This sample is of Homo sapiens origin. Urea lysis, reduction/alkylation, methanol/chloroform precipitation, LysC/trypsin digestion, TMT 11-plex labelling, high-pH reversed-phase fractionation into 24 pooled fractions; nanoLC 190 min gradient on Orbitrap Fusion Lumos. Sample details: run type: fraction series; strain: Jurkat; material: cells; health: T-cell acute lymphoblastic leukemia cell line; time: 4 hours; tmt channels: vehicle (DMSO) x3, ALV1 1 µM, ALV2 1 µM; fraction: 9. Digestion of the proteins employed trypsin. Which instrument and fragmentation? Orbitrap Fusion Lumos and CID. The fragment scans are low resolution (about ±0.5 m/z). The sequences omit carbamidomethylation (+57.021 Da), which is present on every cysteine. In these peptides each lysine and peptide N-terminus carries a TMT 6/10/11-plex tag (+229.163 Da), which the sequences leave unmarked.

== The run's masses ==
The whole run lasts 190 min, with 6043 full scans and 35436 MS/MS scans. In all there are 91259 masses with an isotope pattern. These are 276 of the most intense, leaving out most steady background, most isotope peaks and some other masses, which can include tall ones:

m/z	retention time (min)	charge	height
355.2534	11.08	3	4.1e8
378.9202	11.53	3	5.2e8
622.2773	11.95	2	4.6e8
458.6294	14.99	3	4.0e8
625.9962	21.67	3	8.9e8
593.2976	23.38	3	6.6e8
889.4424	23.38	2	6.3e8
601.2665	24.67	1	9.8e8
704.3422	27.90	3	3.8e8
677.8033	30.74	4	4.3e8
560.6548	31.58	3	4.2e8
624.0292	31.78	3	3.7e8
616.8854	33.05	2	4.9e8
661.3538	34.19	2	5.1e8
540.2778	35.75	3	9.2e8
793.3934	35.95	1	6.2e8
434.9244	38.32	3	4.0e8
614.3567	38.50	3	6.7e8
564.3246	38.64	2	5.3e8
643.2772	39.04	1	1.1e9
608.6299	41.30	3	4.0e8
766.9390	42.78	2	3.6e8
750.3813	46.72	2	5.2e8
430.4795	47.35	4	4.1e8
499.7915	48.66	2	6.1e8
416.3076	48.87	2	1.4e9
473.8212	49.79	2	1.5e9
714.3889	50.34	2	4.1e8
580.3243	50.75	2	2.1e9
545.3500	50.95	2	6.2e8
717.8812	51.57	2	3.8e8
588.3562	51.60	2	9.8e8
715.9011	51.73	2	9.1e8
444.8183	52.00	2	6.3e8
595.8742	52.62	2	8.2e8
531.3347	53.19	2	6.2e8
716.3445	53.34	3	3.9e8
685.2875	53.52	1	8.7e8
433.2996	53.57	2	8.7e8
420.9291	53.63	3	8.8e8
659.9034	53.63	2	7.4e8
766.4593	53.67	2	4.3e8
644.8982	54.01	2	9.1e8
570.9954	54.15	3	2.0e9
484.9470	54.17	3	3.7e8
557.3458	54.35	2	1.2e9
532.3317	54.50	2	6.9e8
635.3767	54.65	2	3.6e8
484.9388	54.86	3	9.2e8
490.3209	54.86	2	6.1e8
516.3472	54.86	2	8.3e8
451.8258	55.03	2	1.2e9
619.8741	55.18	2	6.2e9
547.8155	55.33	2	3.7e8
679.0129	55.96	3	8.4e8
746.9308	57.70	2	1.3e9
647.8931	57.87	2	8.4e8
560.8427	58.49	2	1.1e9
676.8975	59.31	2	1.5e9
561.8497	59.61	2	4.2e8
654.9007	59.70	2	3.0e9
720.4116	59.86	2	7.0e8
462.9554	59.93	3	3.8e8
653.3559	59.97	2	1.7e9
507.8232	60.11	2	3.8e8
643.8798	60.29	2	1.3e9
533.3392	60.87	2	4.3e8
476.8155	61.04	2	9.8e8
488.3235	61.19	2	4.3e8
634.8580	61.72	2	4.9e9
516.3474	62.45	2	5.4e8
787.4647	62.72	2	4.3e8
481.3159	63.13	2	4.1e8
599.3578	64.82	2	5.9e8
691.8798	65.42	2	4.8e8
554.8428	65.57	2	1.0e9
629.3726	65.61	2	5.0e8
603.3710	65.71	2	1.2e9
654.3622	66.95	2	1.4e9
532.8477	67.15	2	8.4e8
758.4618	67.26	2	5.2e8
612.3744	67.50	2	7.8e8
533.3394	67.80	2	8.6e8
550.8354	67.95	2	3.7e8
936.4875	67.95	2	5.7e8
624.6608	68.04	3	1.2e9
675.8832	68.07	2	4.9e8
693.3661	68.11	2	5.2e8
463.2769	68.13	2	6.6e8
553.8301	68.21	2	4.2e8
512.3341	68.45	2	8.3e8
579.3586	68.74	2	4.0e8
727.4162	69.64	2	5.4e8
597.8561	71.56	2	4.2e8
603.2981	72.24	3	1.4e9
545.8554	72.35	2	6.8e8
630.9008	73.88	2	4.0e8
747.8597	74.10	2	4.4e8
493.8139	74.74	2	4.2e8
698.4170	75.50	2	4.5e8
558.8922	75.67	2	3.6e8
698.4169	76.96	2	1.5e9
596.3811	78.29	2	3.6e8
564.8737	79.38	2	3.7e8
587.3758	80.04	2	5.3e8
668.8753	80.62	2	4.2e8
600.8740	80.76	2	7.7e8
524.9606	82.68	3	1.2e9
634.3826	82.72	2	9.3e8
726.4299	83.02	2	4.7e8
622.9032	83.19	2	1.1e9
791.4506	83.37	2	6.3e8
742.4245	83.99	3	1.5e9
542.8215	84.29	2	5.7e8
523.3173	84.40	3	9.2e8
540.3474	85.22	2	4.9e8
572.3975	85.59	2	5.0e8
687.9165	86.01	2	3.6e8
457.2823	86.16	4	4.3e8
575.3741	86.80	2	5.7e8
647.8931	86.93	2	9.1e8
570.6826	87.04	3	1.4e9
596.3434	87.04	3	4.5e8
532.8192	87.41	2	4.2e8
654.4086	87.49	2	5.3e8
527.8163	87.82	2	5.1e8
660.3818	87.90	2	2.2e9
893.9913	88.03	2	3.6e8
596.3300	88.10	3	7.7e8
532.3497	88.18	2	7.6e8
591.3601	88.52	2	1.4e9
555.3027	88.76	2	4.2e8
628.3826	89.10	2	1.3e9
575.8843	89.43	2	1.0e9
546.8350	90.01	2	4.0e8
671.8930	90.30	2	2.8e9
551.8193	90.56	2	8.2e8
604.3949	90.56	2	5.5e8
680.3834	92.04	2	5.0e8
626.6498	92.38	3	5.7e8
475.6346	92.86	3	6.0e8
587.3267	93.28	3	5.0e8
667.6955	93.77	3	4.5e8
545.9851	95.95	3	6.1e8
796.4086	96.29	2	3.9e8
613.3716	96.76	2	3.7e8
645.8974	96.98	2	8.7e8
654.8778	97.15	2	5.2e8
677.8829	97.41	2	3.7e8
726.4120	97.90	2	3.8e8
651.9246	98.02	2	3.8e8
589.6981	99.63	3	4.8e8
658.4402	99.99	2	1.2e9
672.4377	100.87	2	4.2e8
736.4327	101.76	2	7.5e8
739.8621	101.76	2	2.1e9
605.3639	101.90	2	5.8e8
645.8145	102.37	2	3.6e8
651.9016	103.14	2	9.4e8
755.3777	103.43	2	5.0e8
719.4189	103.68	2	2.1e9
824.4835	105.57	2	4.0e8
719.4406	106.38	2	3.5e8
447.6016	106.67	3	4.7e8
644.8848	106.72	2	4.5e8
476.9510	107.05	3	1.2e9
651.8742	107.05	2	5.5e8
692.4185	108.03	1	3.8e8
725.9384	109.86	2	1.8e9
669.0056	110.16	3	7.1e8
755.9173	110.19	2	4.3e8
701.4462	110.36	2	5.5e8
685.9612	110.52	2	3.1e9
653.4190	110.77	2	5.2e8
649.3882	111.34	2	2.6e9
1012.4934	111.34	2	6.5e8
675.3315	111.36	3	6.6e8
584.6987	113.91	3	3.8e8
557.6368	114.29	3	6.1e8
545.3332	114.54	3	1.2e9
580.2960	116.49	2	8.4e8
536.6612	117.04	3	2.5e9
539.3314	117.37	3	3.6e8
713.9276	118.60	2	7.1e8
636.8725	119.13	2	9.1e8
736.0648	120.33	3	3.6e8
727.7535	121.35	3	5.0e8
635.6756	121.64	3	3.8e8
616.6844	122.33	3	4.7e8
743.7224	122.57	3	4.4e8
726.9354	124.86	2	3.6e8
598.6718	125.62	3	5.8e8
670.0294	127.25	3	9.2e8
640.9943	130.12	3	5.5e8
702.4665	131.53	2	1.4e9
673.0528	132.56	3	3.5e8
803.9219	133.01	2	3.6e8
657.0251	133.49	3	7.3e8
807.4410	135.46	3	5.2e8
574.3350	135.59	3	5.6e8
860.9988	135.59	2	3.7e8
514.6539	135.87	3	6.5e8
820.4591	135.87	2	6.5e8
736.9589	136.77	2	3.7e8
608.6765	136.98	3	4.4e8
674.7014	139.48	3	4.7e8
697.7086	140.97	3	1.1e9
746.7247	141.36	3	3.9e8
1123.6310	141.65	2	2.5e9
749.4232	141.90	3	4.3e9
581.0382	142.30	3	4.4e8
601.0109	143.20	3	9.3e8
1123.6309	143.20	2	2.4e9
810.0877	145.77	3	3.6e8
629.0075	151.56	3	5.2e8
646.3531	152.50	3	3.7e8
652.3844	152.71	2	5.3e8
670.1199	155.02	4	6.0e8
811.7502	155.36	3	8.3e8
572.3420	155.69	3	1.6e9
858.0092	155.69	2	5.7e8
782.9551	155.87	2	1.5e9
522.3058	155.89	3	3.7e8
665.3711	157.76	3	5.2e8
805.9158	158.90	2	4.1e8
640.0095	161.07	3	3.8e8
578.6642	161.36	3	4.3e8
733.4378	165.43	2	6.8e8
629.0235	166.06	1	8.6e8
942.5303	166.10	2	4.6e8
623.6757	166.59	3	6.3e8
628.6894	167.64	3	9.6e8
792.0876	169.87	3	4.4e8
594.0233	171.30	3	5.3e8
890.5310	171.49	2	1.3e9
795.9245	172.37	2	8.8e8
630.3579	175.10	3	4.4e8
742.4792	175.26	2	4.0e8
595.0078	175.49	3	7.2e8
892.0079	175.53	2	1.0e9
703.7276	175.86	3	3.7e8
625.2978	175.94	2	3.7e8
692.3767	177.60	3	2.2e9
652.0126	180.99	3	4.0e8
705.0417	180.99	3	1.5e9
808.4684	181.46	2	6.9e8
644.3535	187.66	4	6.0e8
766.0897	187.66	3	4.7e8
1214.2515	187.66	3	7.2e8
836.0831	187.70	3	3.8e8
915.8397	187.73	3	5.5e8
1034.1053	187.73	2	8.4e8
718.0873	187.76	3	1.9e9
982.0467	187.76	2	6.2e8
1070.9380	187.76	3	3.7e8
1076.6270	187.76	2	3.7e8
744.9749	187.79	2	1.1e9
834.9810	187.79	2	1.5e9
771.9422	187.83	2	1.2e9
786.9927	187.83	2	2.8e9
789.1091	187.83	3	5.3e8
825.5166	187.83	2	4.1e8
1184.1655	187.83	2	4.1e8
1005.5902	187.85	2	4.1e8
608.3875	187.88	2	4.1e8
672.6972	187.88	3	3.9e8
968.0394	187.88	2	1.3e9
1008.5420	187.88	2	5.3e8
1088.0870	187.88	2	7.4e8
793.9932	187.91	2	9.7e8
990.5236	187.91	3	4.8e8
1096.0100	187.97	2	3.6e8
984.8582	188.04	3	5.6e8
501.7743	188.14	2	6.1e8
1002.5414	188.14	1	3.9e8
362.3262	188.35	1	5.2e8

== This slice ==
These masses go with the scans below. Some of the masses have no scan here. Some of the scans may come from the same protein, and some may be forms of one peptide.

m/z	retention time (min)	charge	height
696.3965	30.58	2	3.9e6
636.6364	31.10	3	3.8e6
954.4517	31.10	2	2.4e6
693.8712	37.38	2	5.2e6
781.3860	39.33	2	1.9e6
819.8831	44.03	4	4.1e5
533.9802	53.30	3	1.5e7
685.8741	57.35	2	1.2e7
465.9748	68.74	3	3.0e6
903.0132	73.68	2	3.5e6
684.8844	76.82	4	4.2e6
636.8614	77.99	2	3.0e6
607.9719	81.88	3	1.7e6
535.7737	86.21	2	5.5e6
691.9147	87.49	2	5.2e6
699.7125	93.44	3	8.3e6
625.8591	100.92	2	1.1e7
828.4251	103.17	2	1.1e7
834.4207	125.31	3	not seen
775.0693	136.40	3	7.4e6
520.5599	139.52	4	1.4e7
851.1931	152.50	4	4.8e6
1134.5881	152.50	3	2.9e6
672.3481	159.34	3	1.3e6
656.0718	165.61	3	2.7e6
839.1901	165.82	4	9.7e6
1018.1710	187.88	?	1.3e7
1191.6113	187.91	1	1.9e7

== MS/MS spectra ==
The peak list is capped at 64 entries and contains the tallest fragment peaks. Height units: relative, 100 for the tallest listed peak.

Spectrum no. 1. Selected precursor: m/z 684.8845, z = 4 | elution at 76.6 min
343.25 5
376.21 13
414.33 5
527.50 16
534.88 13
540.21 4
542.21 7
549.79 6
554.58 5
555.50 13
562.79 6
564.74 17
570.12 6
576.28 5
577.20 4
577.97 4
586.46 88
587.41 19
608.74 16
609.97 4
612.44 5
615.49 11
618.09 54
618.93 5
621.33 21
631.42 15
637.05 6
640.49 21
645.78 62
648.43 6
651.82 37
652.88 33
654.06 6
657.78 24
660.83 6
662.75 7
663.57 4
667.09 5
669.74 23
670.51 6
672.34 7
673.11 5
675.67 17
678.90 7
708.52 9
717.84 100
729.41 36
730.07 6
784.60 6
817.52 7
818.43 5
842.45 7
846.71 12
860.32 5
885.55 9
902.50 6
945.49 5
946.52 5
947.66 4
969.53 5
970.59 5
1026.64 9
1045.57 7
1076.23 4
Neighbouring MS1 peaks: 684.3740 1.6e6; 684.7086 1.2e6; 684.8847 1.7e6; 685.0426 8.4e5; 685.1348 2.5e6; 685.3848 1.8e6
Best match: GKPEIACENPHCTVVPLK (0.99)
Explained peaks:
ion	m/z
y1	376.21
b11³⁺	564.74
y3	586.46
y3 iso1	587.41
b12³⁺	618.09
y9-H2O²⁺	631.42
y9²⁺	640.49
b13³⁺	651.82
b15³⁺	717.84
b9²⁺	729.41
y5	784.60
b11²⁺	846.71
y6	885.55
b14²⁺ or a6	1026.64
y7	1045.57
b15²⁺	1076.23

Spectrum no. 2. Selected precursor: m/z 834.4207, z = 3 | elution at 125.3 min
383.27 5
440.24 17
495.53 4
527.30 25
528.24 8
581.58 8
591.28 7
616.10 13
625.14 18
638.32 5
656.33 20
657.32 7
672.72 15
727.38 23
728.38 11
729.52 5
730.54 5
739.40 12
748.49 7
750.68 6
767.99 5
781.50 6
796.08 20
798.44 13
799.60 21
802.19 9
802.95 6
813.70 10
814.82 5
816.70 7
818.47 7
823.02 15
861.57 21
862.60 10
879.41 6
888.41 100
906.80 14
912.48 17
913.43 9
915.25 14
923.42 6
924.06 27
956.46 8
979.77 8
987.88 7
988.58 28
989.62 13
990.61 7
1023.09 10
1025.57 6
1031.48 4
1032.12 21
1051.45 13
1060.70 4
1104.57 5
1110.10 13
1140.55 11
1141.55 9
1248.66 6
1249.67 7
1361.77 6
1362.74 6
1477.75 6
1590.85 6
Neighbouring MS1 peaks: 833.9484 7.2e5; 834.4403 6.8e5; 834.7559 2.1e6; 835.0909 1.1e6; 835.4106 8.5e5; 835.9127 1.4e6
Best match: IYQNIQDGSLDLNAAESGVQH (0.99)
Explained peaks:
ion	m/z
y3	383.27
y4	440.24
y5	527.30
y5 iso1	528.24
b8²⁺	581.58
y6-H2O	638.32
y6	656.33
y6 iso1	657.32
y7	727.38
y7 iso1	728.38
b4	748.49
y8	798.44
b5	861.57
b5 iso1	862.60
b14²⁺	888.41
y9	912.48
y9 iso1	913.43
b15²⁺	923.42
y10	1025.57
b17²⁺	1031.48
b7	1104.57
y11	1140.55
y11 iso1	1141.55
b9	1248.66
b10	1361.77
b10 iso1	1362.74

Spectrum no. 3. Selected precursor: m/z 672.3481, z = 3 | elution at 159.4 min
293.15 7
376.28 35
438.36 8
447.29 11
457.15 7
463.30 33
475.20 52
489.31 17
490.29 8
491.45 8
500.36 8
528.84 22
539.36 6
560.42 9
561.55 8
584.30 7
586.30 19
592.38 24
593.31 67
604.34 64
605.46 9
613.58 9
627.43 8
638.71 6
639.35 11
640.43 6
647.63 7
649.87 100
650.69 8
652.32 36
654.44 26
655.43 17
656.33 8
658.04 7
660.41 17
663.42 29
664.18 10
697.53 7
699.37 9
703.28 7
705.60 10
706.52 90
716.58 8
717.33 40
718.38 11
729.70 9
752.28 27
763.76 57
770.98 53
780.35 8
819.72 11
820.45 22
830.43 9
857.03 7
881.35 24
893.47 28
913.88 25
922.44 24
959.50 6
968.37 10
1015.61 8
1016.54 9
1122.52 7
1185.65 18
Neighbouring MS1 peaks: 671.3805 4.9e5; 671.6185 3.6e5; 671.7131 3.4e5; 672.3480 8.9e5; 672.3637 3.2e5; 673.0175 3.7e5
Best match: VYSNSIYELLEN[+0.9840]GQR (0.85); else VYSNSIYELLENGQ[+0.9840]R (0.05)
The peaks do not settle the modification site.
Explained peaks, assuming the first:
ion	m/z
y4-H2O	457.15
y4	475.20
b7²⁺	528.84
b8-H2O²⁺	584.30
y5-H2O	586.30
b8²⁺	593.31
y5	604.34
y5 iso1	605.46
b9²⁺	649.87
b10-H2O²⁺	697.53
y6-H2O	699.37
b10²⁺	706.52
y6	717.33
y6 iso1	718.38
b11²⁺	770.98
b5	780.35
y7	830.43
b13²⁺	857.03
b6	893.47
y8	959.50
y9	1122.52
b8	1185.65

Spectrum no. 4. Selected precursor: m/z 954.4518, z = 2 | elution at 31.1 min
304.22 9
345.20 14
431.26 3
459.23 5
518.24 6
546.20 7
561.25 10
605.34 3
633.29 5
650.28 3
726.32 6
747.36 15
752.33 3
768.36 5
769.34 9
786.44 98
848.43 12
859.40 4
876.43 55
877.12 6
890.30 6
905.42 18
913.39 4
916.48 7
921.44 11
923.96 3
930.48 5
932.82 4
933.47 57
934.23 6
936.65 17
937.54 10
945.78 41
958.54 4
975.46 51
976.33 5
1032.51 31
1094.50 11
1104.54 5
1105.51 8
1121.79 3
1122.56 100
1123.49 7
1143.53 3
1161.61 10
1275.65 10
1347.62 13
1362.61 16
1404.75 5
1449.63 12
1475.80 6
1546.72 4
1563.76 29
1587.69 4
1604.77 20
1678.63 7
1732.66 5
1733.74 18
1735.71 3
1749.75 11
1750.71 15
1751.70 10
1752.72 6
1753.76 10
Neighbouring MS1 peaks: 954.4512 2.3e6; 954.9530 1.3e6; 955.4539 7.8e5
Best match: DNSSNEVFPQGAEER (0.99)
Explained peaks:
ion	m/z
y2	304.22
b1	345.20
a2	431.26
b2	459.23
a3	518.24
b3	546.20
y5	561.25
a4	605.34
b4	633.29
b5	747.36
y7-H2O	768.36
y7-NH3	769.34
y7	786.44
a6	848.43
b6-NH3	859.40
b6	876.43
y8-NH3	916.48
y8	933.47
parent-H2O²⁺	945.78
b7-NH3	958.54
b7	975.46
b7 iso1	976.33
y9	1032.51
a8	1094.50
b8-H2O	1104.54
b8-NH3	1105.51
b8	1122.56
b8 iso1	1123.49
y10-H2O	1143.53
y10	1161.61
y11	1275.65
b10	1347.62
y12	1362.61
b11	1404.75
y13	1449.63
b12	1475.80
y14-NH3	1546.72
y14	1563.76
b13-NH3	1587.69
b13	1604.77
b14	1733.74

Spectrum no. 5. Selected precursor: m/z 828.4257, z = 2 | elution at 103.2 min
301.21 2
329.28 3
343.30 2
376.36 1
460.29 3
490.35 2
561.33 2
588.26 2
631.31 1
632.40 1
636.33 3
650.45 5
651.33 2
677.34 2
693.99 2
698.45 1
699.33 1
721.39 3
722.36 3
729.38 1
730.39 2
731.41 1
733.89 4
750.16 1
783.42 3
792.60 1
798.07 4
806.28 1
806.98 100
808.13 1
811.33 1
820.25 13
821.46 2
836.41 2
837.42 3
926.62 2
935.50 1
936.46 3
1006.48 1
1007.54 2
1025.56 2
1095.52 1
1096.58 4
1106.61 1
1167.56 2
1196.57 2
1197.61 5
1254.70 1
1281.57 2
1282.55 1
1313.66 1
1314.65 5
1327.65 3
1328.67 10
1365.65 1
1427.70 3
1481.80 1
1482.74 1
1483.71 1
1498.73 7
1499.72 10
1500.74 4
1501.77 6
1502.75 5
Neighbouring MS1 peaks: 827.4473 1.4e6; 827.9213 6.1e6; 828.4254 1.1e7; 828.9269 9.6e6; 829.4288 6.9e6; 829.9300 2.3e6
Best match: VMTCVWCNK (0.90)
Explained peaks:
ion	m/z
b1	329.28
b2	460.29
y2	490.35
y3	650.45
y3 iso1	651.33
b4	721.39
parent-NH3²⁺	820.25
y7	1196.57
y8	1327.65

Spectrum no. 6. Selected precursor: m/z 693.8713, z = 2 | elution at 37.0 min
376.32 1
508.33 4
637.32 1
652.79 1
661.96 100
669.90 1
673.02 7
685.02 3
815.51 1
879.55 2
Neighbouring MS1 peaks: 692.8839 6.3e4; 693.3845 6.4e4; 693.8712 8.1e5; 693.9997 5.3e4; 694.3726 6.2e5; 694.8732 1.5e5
Best match: YDENLM[+15.9949]K (0.90)
Explained peaks:
ion	m/z
y1	376.32
b2	508.33
b3	637.32
parent-H2O²⁺	685.02

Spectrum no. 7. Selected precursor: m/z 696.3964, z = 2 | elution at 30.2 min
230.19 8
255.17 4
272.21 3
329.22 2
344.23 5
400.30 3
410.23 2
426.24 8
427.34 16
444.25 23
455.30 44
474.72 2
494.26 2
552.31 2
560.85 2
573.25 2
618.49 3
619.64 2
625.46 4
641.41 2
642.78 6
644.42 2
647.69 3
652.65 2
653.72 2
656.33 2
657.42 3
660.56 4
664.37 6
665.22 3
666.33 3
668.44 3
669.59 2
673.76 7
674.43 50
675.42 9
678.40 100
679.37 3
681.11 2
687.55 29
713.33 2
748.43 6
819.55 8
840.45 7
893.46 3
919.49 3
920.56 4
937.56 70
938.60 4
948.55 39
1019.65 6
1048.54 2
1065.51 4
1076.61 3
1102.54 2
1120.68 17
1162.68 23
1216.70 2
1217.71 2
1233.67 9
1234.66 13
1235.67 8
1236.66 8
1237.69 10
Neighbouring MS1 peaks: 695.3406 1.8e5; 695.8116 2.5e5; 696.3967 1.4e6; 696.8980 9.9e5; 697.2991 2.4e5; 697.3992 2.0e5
Best match: unidentified

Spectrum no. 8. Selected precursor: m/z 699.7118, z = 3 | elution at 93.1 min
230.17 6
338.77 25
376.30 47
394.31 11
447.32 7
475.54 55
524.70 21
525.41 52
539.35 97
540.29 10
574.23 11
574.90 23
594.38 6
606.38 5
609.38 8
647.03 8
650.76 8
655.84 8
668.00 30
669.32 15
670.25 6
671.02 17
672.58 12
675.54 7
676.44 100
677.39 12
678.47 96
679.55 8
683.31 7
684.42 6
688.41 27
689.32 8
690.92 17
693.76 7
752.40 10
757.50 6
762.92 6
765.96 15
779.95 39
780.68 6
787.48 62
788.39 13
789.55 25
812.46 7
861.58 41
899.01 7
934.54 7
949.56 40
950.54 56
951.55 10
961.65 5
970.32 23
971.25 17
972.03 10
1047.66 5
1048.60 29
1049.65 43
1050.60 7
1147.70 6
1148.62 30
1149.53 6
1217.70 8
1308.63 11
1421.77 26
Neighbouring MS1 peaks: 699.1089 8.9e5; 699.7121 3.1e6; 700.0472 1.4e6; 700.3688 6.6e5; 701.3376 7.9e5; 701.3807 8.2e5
Best match: AGNSEVYVVCLHYK (0.99)
Explained peaks:
ion	m/z
y3²⁺	338.77
y1	376.30
b6²⁺	394.31
y5²⁺ or b7²⁺	475.54
b8²⁺	525.41
y2	539.35
y2 iso1	540.29
y7²⁺	574.23
y8²⁺	655.84
y3	676.44
y3 iso1	677.39
b5	688.41
b5 iso1	689.32
parent-H2O³⁺	693.76
b12²⁺	779.95
b6	787.48
b6 iso1	788.39
y4	789.55
b13²⁺	861.58
y13²⁺	899.01
y5	949.56
b7	950.54
b7 iso1	951.55
y6	1048.60
b8	1049.65
b8 iso1	1050.60
y7	1147.70
b9	1148.62
b9 iso1	1149.53
b10	1308.63
b11	1421.77

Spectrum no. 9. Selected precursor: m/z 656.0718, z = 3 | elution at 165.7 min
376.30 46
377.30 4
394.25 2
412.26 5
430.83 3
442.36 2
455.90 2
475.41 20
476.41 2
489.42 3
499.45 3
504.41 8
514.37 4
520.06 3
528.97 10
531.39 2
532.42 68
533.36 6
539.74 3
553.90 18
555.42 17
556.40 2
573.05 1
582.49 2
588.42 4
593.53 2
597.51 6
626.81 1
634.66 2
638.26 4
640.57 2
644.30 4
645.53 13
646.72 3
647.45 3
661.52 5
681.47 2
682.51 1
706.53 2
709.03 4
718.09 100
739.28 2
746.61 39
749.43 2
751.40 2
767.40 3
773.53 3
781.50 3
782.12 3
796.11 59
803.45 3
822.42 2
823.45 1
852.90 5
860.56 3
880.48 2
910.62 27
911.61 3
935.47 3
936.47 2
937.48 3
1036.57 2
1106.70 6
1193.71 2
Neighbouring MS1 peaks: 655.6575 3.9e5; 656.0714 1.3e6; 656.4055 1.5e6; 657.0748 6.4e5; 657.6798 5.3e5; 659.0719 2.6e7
Best match: VLLPEEPVSQLGVK (0.99)
Explained peaks:
ion	m/z
y1	376.30
y1 iso1	377.30
y6²⁺	430.83
b2	442.36
y2	475.41
y2 iso1	476.41
b7²⁺	504.41
y3-H2O	514.37
y8²⁺	528.97
y3	532.42
y3 iso1	533.36
b8²⁺	553.90
b3	555.42
b3 iso1	556.40
b9-H2O²⁺	588.42
y9²⁺	593.53
b9²⁺	597.51
y4	645.53
y4 iso1	646.72
b10²⁺	661.52
b11²⁺	718.09
b12²⁺	746.61
y5	773.53
b5	781.50
b13²⁺	796.11
y6	860.56
b6	910.62
b6 iso1	911.61
b8	1106.70
b9	1193.71

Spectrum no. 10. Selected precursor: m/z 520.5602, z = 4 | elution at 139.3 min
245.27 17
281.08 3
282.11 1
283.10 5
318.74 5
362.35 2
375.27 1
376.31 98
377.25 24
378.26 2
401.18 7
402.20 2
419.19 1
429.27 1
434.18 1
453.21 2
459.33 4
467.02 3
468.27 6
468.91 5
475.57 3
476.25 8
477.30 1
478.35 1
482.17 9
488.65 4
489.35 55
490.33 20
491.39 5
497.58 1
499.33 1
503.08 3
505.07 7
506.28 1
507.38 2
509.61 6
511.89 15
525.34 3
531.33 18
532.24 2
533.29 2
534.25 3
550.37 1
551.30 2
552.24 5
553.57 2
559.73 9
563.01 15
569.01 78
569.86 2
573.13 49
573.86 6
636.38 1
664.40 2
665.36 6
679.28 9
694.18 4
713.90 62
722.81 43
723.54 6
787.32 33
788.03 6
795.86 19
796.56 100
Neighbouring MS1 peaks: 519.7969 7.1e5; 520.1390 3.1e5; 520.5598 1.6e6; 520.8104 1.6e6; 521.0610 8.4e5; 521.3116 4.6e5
Best match: ALFPHHVIPDSFLK (0.99)
Explained peaks:
ion	m/z
y2²⁺	245.27
y1	376.31
y1 iso1	377.25
b11³⁺	482.17
y2	489.35
y2 iso1	490.33
b12³⁺	531.33
b13³⁺	569.01
b8²⁺	573.13
b10²⁺	679.28
b11²⁺	722.81
y4	723.54
b12²⁺	795.86

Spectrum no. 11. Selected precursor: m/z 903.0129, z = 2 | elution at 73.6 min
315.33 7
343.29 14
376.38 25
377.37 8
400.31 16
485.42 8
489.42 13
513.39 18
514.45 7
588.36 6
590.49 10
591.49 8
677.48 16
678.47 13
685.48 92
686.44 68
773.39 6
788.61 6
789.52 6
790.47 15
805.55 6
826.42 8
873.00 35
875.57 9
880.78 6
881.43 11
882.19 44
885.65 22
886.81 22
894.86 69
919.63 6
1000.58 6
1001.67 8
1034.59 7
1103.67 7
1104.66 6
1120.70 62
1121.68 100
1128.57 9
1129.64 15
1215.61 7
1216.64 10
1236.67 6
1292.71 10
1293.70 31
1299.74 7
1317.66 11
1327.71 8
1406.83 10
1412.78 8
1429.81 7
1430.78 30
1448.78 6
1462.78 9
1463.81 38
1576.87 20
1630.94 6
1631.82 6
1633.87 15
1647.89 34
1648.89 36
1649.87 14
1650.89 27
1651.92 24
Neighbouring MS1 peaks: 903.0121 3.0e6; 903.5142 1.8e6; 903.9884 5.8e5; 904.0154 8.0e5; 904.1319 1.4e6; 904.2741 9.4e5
Best match: LGLGDSNNQSTLK (0.99)
Explained peaks:
ion	m/z
a1	315.33
b1	343.29
y1	376.38
y1 iso1	377.37
b2	400.31
a3	485.42
y2	489.42
b3	513.39
b3 iso1	514.45
y3	590.49
y4	677.48
b5	685.48
y5-NH3	788.61
y5	805.55
parent-NH3²⁺	894.86
y6	919.63
b8	1000.58
y8-NH3	1103.67
y8	1120.70
b9	1128.57
b10	1215.61
y10	1292.71
b11-NH3	1299.74
b12-NH3	1412.78
b12	1429.81
y12	1462.78

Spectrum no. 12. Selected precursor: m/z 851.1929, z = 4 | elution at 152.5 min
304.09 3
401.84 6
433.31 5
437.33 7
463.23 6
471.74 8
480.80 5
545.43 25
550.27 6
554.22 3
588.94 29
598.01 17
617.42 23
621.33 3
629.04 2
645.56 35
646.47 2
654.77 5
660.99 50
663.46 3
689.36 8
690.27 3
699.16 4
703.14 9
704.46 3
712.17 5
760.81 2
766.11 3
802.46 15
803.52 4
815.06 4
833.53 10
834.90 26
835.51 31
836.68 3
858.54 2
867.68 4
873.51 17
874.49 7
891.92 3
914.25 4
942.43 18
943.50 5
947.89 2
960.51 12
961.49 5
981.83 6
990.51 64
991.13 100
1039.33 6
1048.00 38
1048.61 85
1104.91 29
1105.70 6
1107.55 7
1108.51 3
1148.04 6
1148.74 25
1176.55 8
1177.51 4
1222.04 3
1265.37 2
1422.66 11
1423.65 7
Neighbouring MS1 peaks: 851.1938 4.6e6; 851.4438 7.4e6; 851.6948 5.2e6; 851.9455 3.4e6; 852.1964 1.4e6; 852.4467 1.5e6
Best match: SENEIASFSLDPTLPSVESQHQITEGK (0.99)
Explained peaks:
ion	m/z
y2	433.31
y3-NH3 or b8-H2O²⁺	545.43
b9²⁺	598.01
y16³⁺	660.99
y4	663.46
b4	689.36
b4 iso1	690.27
b5	802.46
b5 iso1	803.52
y13²⁺	834.90
b14-H2O²⁺	858.54
b6	873.51
b6 iso1	874.49
b7	960.51
b7 iso1	961.49
y16²⁺	990.51
y17²⁺	1048.00
y18²⁺	1104.91
b8	1107.55
b8 iso1	1108.51
y19²⁺	1148.04
b9-H2O	1176.55
y21²⁺	1265.37
b11	1422.66
b11 iso1	1423.65

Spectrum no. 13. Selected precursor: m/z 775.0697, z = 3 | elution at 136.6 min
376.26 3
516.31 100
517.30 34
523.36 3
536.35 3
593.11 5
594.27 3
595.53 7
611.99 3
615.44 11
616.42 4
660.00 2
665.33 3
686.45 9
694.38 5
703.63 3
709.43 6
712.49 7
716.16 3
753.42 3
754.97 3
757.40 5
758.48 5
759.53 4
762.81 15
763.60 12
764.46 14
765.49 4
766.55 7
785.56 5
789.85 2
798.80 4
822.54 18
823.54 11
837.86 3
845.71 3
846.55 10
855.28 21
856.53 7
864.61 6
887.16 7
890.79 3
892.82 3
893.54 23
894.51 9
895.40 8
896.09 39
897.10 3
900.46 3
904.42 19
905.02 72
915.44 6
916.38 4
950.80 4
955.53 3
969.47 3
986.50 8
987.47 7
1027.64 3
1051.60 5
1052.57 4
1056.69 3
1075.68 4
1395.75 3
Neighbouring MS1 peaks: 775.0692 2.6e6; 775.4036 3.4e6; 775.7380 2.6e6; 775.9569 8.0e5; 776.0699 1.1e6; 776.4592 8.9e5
Best match: ATGSYIAGTNGNSN[+0.9840]GLVPMLR (0.90)
Explained peaks:
ion	m/z
y4	516.31
y4 iso1	517.30
b11²⁺	611.99
y5	615.44
y5 iso1	616.42
b5	709.43
b13²⁺	712.49
y7	785.56
b6	822.54
b6 iso1	823.54
b16²⁺	855.28
b7	893.54
b7 iso1	894.51
y8	900.46
b17²⁺	904.42
b9	1051.60

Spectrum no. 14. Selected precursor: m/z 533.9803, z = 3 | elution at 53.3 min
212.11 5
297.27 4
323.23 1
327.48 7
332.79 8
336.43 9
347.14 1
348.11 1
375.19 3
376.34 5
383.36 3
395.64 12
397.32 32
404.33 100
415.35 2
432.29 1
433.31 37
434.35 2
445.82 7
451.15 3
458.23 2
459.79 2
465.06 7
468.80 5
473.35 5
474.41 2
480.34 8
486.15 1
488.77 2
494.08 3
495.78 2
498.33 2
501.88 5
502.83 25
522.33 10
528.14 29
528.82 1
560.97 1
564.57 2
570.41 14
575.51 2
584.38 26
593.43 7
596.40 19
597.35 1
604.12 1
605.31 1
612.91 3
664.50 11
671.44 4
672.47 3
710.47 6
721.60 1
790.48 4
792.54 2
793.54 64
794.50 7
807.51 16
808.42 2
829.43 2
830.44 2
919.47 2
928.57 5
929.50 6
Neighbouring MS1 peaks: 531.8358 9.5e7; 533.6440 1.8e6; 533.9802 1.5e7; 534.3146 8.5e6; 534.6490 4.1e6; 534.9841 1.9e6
Best match: IHIAEPNYGK (0.99)
Explained peaks:
ion	m/z
b3²⁺	297.27
b4²⁺	332.79
y1	376.34
b5²⁺	397.32
y5²⁺	404.33
y2-H2O	415.35
y2	433.31
y2 iso1	434.35
b6²⁺	445.82
y6²⁺	468.80
b2	480.34
b7²⁺	502.83
parent-H2O³⁺	528.14
b8²⁺	584.38
b3	593.43
y3	596.40
y3 iso1	597.35
b9²⁺	612.91
b4	664.50
y4	710.47
y5-NH3	790.48
b5	793.54
b5 iso1	794.50
y5	807.51
y5 iso1	808.42

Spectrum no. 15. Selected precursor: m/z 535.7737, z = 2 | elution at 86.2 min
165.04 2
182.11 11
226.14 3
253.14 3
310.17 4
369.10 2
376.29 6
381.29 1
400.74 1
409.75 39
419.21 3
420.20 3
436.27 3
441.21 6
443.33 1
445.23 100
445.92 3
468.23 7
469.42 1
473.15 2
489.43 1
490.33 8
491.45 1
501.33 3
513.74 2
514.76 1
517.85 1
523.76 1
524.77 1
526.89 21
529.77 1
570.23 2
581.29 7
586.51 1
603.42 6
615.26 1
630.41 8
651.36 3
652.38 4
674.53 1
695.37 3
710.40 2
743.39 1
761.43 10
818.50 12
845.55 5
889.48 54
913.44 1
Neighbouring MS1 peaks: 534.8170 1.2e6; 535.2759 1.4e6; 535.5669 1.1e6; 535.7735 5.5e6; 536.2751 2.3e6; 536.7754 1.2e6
Best match: SIAEMGAY (0.99)
Explained peaks:
ion	m/z
y1	182.11
y2	253.14
y3	310.17
y4	441.21
b3	501.33
parent-H2O²⁺	526.89
y5	570.23
b4	630.41
b5	761.43
b6	818.50
b7	889.48

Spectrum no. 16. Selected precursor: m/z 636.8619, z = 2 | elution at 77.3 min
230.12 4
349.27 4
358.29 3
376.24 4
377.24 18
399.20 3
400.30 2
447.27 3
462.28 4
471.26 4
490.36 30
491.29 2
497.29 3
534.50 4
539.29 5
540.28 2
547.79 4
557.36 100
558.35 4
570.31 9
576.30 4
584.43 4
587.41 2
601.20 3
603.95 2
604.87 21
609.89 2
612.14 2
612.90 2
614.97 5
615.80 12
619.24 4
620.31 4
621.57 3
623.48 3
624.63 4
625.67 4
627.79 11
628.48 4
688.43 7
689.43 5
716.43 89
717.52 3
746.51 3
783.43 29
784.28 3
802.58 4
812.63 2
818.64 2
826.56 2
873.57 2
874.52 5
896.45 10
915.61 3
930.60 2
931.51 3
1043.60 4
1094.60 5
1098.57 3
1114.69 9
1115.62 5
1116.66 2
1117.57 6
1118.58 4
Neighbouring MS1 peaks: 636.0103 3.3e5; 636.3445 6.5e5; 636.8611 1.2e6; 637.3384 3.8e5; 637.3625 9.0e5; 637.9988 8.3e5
Best match: FLPEPPSTR (0.98)
Explained peaks:
ion	m/z
a1	349.27
b1	377.24
a2	462.28
b2	490.36
b2 iso1	491.29
y5-H2O	539.29
y5	557.36
y5 iso1	558.35
b3-NH3	570.31
b3	587.41
parent-H2O²⁺	627.79
a4	688.43
b4	716.43
b4 iso1	717.52
y7	783.43
y7 iso1	784.28
y8	896.45
b8	1098.57

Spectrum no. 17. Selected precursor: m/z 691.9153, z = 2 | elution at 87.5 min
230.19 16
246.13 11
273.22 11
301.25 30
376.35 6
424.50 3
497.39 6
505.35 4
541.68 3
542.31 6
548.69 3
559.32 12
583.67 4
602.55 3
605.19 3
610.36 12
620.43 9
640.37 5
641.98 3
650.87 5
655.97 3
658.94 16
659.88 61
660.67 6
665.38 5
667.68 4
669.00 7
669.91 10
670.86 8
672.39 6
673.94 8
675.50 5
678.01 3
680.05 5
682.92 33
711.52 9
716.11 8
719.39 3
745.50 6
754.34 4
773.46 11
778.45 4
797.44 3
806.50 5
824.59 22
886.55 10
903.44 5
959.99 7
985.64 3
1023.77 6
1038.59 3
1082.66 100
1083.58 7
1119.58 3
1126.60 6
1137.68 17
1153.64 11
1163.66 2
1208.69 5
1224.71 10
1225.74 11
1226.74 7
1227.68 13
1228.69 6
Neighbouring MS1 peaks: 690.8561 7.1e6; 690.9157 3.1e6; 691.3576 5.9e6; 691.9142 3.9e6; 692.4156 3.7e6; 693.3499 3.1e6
Best match: APVITLPSEAR (0.99)
Explained peaks:
ion	m/z
y2	246.13
a1	273.22
b1	301.25
b3	497.39
y5-NH3	542.31
y5	559.32
b4	610.36
y6	672.39
parent-H2O²⁺	682.92
b5	711.52
y7	773.46
b6-H2O	806.50
b6	824.59
y8	886.55
y9	985.64
y10	1082.66
y10 iso1	1083.58
b9	1137.68
b10	1208.69

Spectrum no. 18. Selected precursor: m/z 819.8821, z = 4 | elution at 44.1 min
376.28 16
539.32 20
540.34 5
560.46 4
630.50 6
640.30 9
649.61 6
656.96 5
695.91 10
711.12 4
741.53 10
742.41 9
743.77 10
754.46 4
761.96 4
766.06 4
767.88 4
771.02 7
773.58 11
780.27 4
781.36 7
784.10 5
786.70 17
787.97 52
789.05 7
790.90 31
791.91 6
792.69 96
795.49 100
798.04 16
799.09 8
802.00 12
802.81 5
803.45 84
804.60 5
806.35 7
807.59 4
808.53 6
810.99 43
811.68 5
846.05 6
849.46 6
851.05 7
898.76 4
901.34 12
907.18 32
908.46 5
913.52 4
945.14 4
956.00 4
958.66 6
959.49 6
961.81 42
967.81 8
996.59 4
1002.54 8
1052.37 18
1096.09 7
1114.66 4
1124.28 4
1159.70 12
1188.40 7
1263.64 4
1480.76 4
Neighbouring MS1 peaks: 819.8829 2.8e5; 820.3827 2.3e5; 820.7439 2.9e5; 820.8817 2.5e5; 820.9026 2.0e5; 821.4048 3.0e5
Best match: YCADQQPENHEVDTSVSGAGCTTYK as its M+1 isotope (0.80); else YCADQQ[+0.9840]PENHEVDTSVSGAGCTTYK (0.05); else YCADQQPEN[+0.9840]HEVDTSVSGAGCTTYK (0.05)
A deamidated peptide is hard to tell from a heavier isotope of the unmodified one.
Explained peaks, assuming the first:
ion	m/z
y1	376.28
y2	539.32
y2 iso1	540.34
y3	640.30
y4	741.53
y13²⁺	787.97
y20-H2O³⁺ or y20-NH3³⁺	798.04
b12²⁺	851.05
y5	901.34
y24³⁺	961.81
b15²⁺	1002.54
b16²⁺	1052.37
b19²⁺	1159.70

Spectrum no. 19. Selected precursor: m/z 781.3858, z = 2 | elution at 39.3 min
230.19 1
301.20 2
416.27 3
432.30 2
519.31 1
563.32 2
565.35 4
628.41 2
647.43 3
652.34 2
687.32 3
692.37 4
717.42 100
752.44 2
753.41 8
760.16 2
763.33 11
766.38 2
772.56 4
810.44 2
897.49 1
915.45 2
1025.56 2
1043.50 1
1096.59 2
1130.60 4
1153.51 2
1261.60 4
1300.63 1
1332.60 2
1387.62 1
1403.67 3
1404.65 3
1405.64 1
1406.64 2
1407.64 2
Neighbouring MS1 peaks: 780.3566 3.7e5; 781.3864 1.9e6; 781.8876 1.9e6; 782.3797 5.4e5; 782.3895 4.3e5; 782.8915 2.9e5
Best match: AMSQYSQAGFSR (0.99)
Explained peaks:
ion	m/z
b2	432.30
b4	647.43
y7	752.44
parent-H2O²⁺	772.56
b5	810.44
y8	915.45
b8	1096.59
y10	1130.60
b9	1153.51
y11	1261.60
b10	1300.63
b11	1387.62

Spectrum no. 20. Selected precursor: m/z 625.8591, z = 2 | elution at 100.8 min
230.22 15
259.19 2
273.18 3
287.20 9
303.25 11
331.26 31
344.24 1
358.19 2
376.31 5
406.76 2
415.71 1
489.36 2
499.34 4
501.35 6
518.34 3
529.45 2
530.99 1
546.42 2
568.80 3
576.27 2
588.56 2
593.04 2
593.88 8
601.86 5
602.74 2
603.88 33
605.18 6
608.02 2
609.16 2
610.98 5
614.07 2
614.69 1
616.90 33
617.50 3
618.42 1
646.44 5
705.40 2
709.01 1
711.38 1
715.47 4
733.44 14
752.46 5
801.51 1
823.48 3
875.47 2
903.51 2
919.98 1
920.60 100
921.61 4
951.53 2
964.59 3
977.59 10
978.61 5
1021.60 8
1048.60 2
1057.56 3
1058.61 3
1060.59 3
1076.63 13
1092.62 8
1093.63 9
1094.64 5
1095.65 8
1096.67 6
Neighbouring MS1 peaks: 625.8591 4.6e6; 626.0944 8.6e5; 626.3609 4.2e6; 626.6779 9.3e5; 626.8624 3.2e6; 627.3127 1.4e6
Best match: TPAFSPFVR (0.99)
Explained peaks:
ion	m/z
a1	303.25
b1	331.26
b3	499.34
y4-NH3	501.35
y4	518.34
parent-H2O²⁺	616.90
b4	646.44
b5-H2O	715.47
b5	733.44
y6	752.46
y7	823.48
y8	920.60
y8 iso1	921.61
b7	977.59
b7 iso1	978.61
a8	1048.60
b8	1076.63

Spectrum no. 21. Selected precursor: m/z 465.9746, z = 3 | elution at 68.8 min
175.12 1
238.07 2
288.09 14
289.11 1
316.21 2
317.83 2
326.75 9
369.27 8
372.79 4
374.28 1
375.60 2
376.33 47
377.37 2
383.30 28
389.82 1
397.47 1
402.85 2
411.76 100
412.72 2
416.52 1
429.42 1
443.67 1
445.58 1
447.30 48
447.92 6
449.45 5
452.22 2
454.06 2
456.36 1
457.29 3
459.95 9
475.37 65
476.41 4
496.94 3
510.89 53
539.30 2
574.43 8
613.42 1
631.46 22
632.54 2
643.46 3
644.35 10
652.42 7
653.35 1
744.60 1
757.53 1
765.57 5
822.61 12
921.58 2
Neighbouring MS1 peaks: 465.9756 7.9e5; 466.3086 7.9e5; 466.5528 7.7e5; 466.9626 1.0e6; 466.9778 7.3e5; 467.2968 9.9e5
Best match: HATLLGVVK (0.99)
Explained peaks:
ion	m/z
y3²⁺	288.09
b4-H2O²⁺	317.83
b4²⁺	326.75
y5²⁺	372.79
y1	376.33
y1 iso1	377.37
b5²⁺	383.30
b6²⁺	411.76
b7-H2O²⁺	452.22
y2-H2O	457.29
parent-H2O³⁺	459.95
y2	475.37
y2 iso1	476.41
b8²⁺	510.89
y3	574.43
y4	631.46
y4 iso1	632.54
b4	652.42
b4 iso1	653.35
b5	765.57
b6	822.61
b7	921.58

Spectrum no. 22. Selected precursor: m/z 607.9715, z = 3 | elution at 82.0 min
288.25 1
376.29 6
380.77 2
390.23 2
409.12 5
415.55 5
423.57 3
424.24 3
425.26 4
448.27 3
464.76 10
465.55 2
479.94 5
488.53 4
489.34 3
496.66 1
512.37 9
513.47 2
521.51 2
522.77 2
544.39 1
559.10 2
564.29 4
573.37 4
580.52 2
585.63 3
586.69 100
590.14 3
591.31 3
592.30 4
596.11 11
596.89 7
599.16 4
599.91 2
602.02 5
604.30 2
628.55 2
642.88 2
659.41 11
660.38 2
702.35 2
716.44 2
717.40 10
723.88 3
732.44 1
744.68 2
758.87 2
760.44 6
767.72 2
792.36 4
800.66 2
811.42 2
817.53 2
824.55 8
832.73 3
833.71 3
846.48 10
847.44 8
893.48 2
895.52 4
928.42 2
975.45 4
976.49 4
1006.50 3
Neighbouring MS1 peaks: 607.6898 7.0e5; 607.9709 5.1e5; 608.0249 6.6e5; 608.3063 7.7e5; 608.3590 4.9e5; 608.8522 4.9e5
Best match: CVDLEESTFSHLR (0.99)
Explained peaks:
ion	m/z
y7²⁺	424.24
y3	425.26
y4	512.37
y4 iso1	513.47
y5	659.41
y5 iso1	660.38
b4	717.40
y6	760.44
b12²⁺	824.55
b5	846.48
b6	975.45

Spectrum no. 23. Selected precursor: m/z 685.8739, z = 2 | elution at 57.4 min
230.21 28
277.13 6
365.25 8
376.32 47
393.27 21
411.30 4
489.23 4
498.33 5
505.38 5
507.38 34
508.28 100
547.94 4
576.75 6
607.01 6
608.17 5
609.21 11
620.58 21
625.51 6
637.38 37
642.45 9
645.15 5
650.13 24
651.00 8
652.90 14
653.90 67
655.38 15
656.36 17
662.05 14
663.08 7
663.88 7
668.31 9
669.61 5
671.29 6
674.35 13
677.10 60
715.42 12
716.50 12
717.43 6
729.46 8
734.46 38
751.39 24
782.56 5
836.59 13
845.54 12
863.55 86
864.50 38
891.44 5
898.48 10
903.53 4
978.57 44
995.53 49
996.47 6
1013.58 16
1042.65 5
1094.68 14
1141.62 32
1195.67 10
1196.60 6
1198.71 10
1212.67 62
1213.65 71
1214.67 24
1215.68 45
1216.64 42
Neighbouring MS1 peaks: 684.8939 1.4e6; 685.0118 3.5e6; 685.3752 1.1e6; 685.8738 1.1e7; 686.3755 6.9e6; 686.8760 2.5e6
Compared with scan 6, this peptide measures about 15.99 Da lighter. Recurring here: scan 6's b2, b3 and y1.
Best match: YDENLMK (0.99)
Explained peaks:
ion	m/z
a1	365.25
y1	376.32
b1	393.27
y2	507.38
b2	508.28
y3	620.58
b3	637.38
parent-H2O²⁺	677.10
y4-H2O	716.50
y4	734.46
b4	751.39
y5-H2O	845.54
y5	863.55
y6	978.57
b6	995.53
b6 iso1	996.47

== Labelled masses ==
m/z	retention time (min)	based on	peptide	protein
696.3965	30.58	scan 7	unlabelled	-
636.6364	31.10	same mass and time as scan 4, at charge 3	DNSSNEVFPQGAEER	VEZT
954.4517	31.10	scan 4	DNSSNEVFPQGAEER	VEZT
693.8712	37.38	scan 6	YDENLM[+15.9949]K	RAI1
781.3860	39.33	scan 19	AMSQYSQAGFSR	STING1
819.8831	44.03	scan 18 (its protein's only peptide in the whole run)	YCADQQPENHEVDTSVSGAGCTTYK as its M+1 isotope (uncertain)	RIMOC1 (rests on one peptide)
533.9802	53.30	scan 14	IHIAEPNYGK	RRM1
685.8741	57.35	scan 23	YDENLMK	RAI1
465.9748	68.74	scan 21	HATLLGVVK	HERC1
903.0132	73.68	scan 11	LGLGDSNNQSTLK	HERC1
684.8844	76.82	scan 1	GKPEIACENPHCTVVPLK	VEZT
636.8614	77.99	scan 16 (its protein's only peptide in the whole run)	FLPEPPSTR	SP100 (rests on one peptide)
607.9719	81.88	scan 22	CVDLEESTFSHLR	HERC1
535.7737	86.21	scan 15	SIAEMGAY	EIF2S1
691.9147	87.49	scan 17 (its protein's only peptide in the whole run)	APVITLPSEAR	ZFP64 (rests on one peptide)
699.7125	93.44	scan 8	AGNSEVYVVCLHYK	CMTR2
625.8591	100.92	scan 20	TPAFSPFVR	RAI1
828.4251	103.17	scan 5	VMTCVWCNK	HERC1
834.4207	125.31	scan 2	IYQNIQDGSLDLNAAESGVQH	RAB14
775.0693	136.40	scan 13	ATGSYIAGTNGNSN[+0.9840]GLVPMLR	RRM1
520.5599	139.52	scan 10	ALFPHHVIPDSFLK	CMTR2
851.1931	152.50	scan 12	SENEIASFSLDPTLPSVESQHQITEGK	HERC1
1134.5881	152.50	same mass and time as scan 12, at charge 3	SENEIASFSLDPTLPSVESQHQITEGK	HERC1
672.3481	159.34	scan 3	VYSNSIYELLEN[+0.9840]GQR (site uncertain)	STING1
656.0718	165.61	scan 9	VLLPEEPVSQLGVK	TBL3
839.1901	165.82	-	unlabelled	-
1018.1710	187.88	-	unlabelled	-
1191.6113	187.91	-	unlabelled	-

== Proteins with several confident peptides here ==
- Scans 1 and 4: 2 peptides of Vezatin (VEZT, Q9HBM0). These scans cover residues 508-525 and 675-689 of its 779 residues.
- Scans 3 and 19: 2 peptides of Stimulator of interferon genes protein (STING1, Q86WV6). These scans cover residues 239-253 and 270-281 of its 379 residues.
- Scans 5, 11, 12, 21 and 22: 5 peptides of Probable E3 ubiquitin-protein ligase HERC1 (HERC1, Q15751). These scans cover residues 435-447, 750-762, 2331-2339, 2459-2485 and 3431-3439 of its 4861 residues.
- Scans 6, 20 and 23: 2 peptides of Retinoic acid-induced protein 1 (RAI1, Q7Z5J4). These scans cover residues 141-147 and 1592-1600 of its 1906 residues.
- Scans 8 and 10: 2 peptides of Cap-specific mRNA (nucleoside-2'-O-)-methyltransferase 2 (CMTR2, Q8IYT2). These scans cover residues 308-321 and 345-358 of its 770 residues.
- Scans 13 and 14: 2 peptides of Ribonucleoside-diphosphate reductase large subunit (RRM1, P23921). These scans cover residues 257-277 and 710-719 of its 792 residues.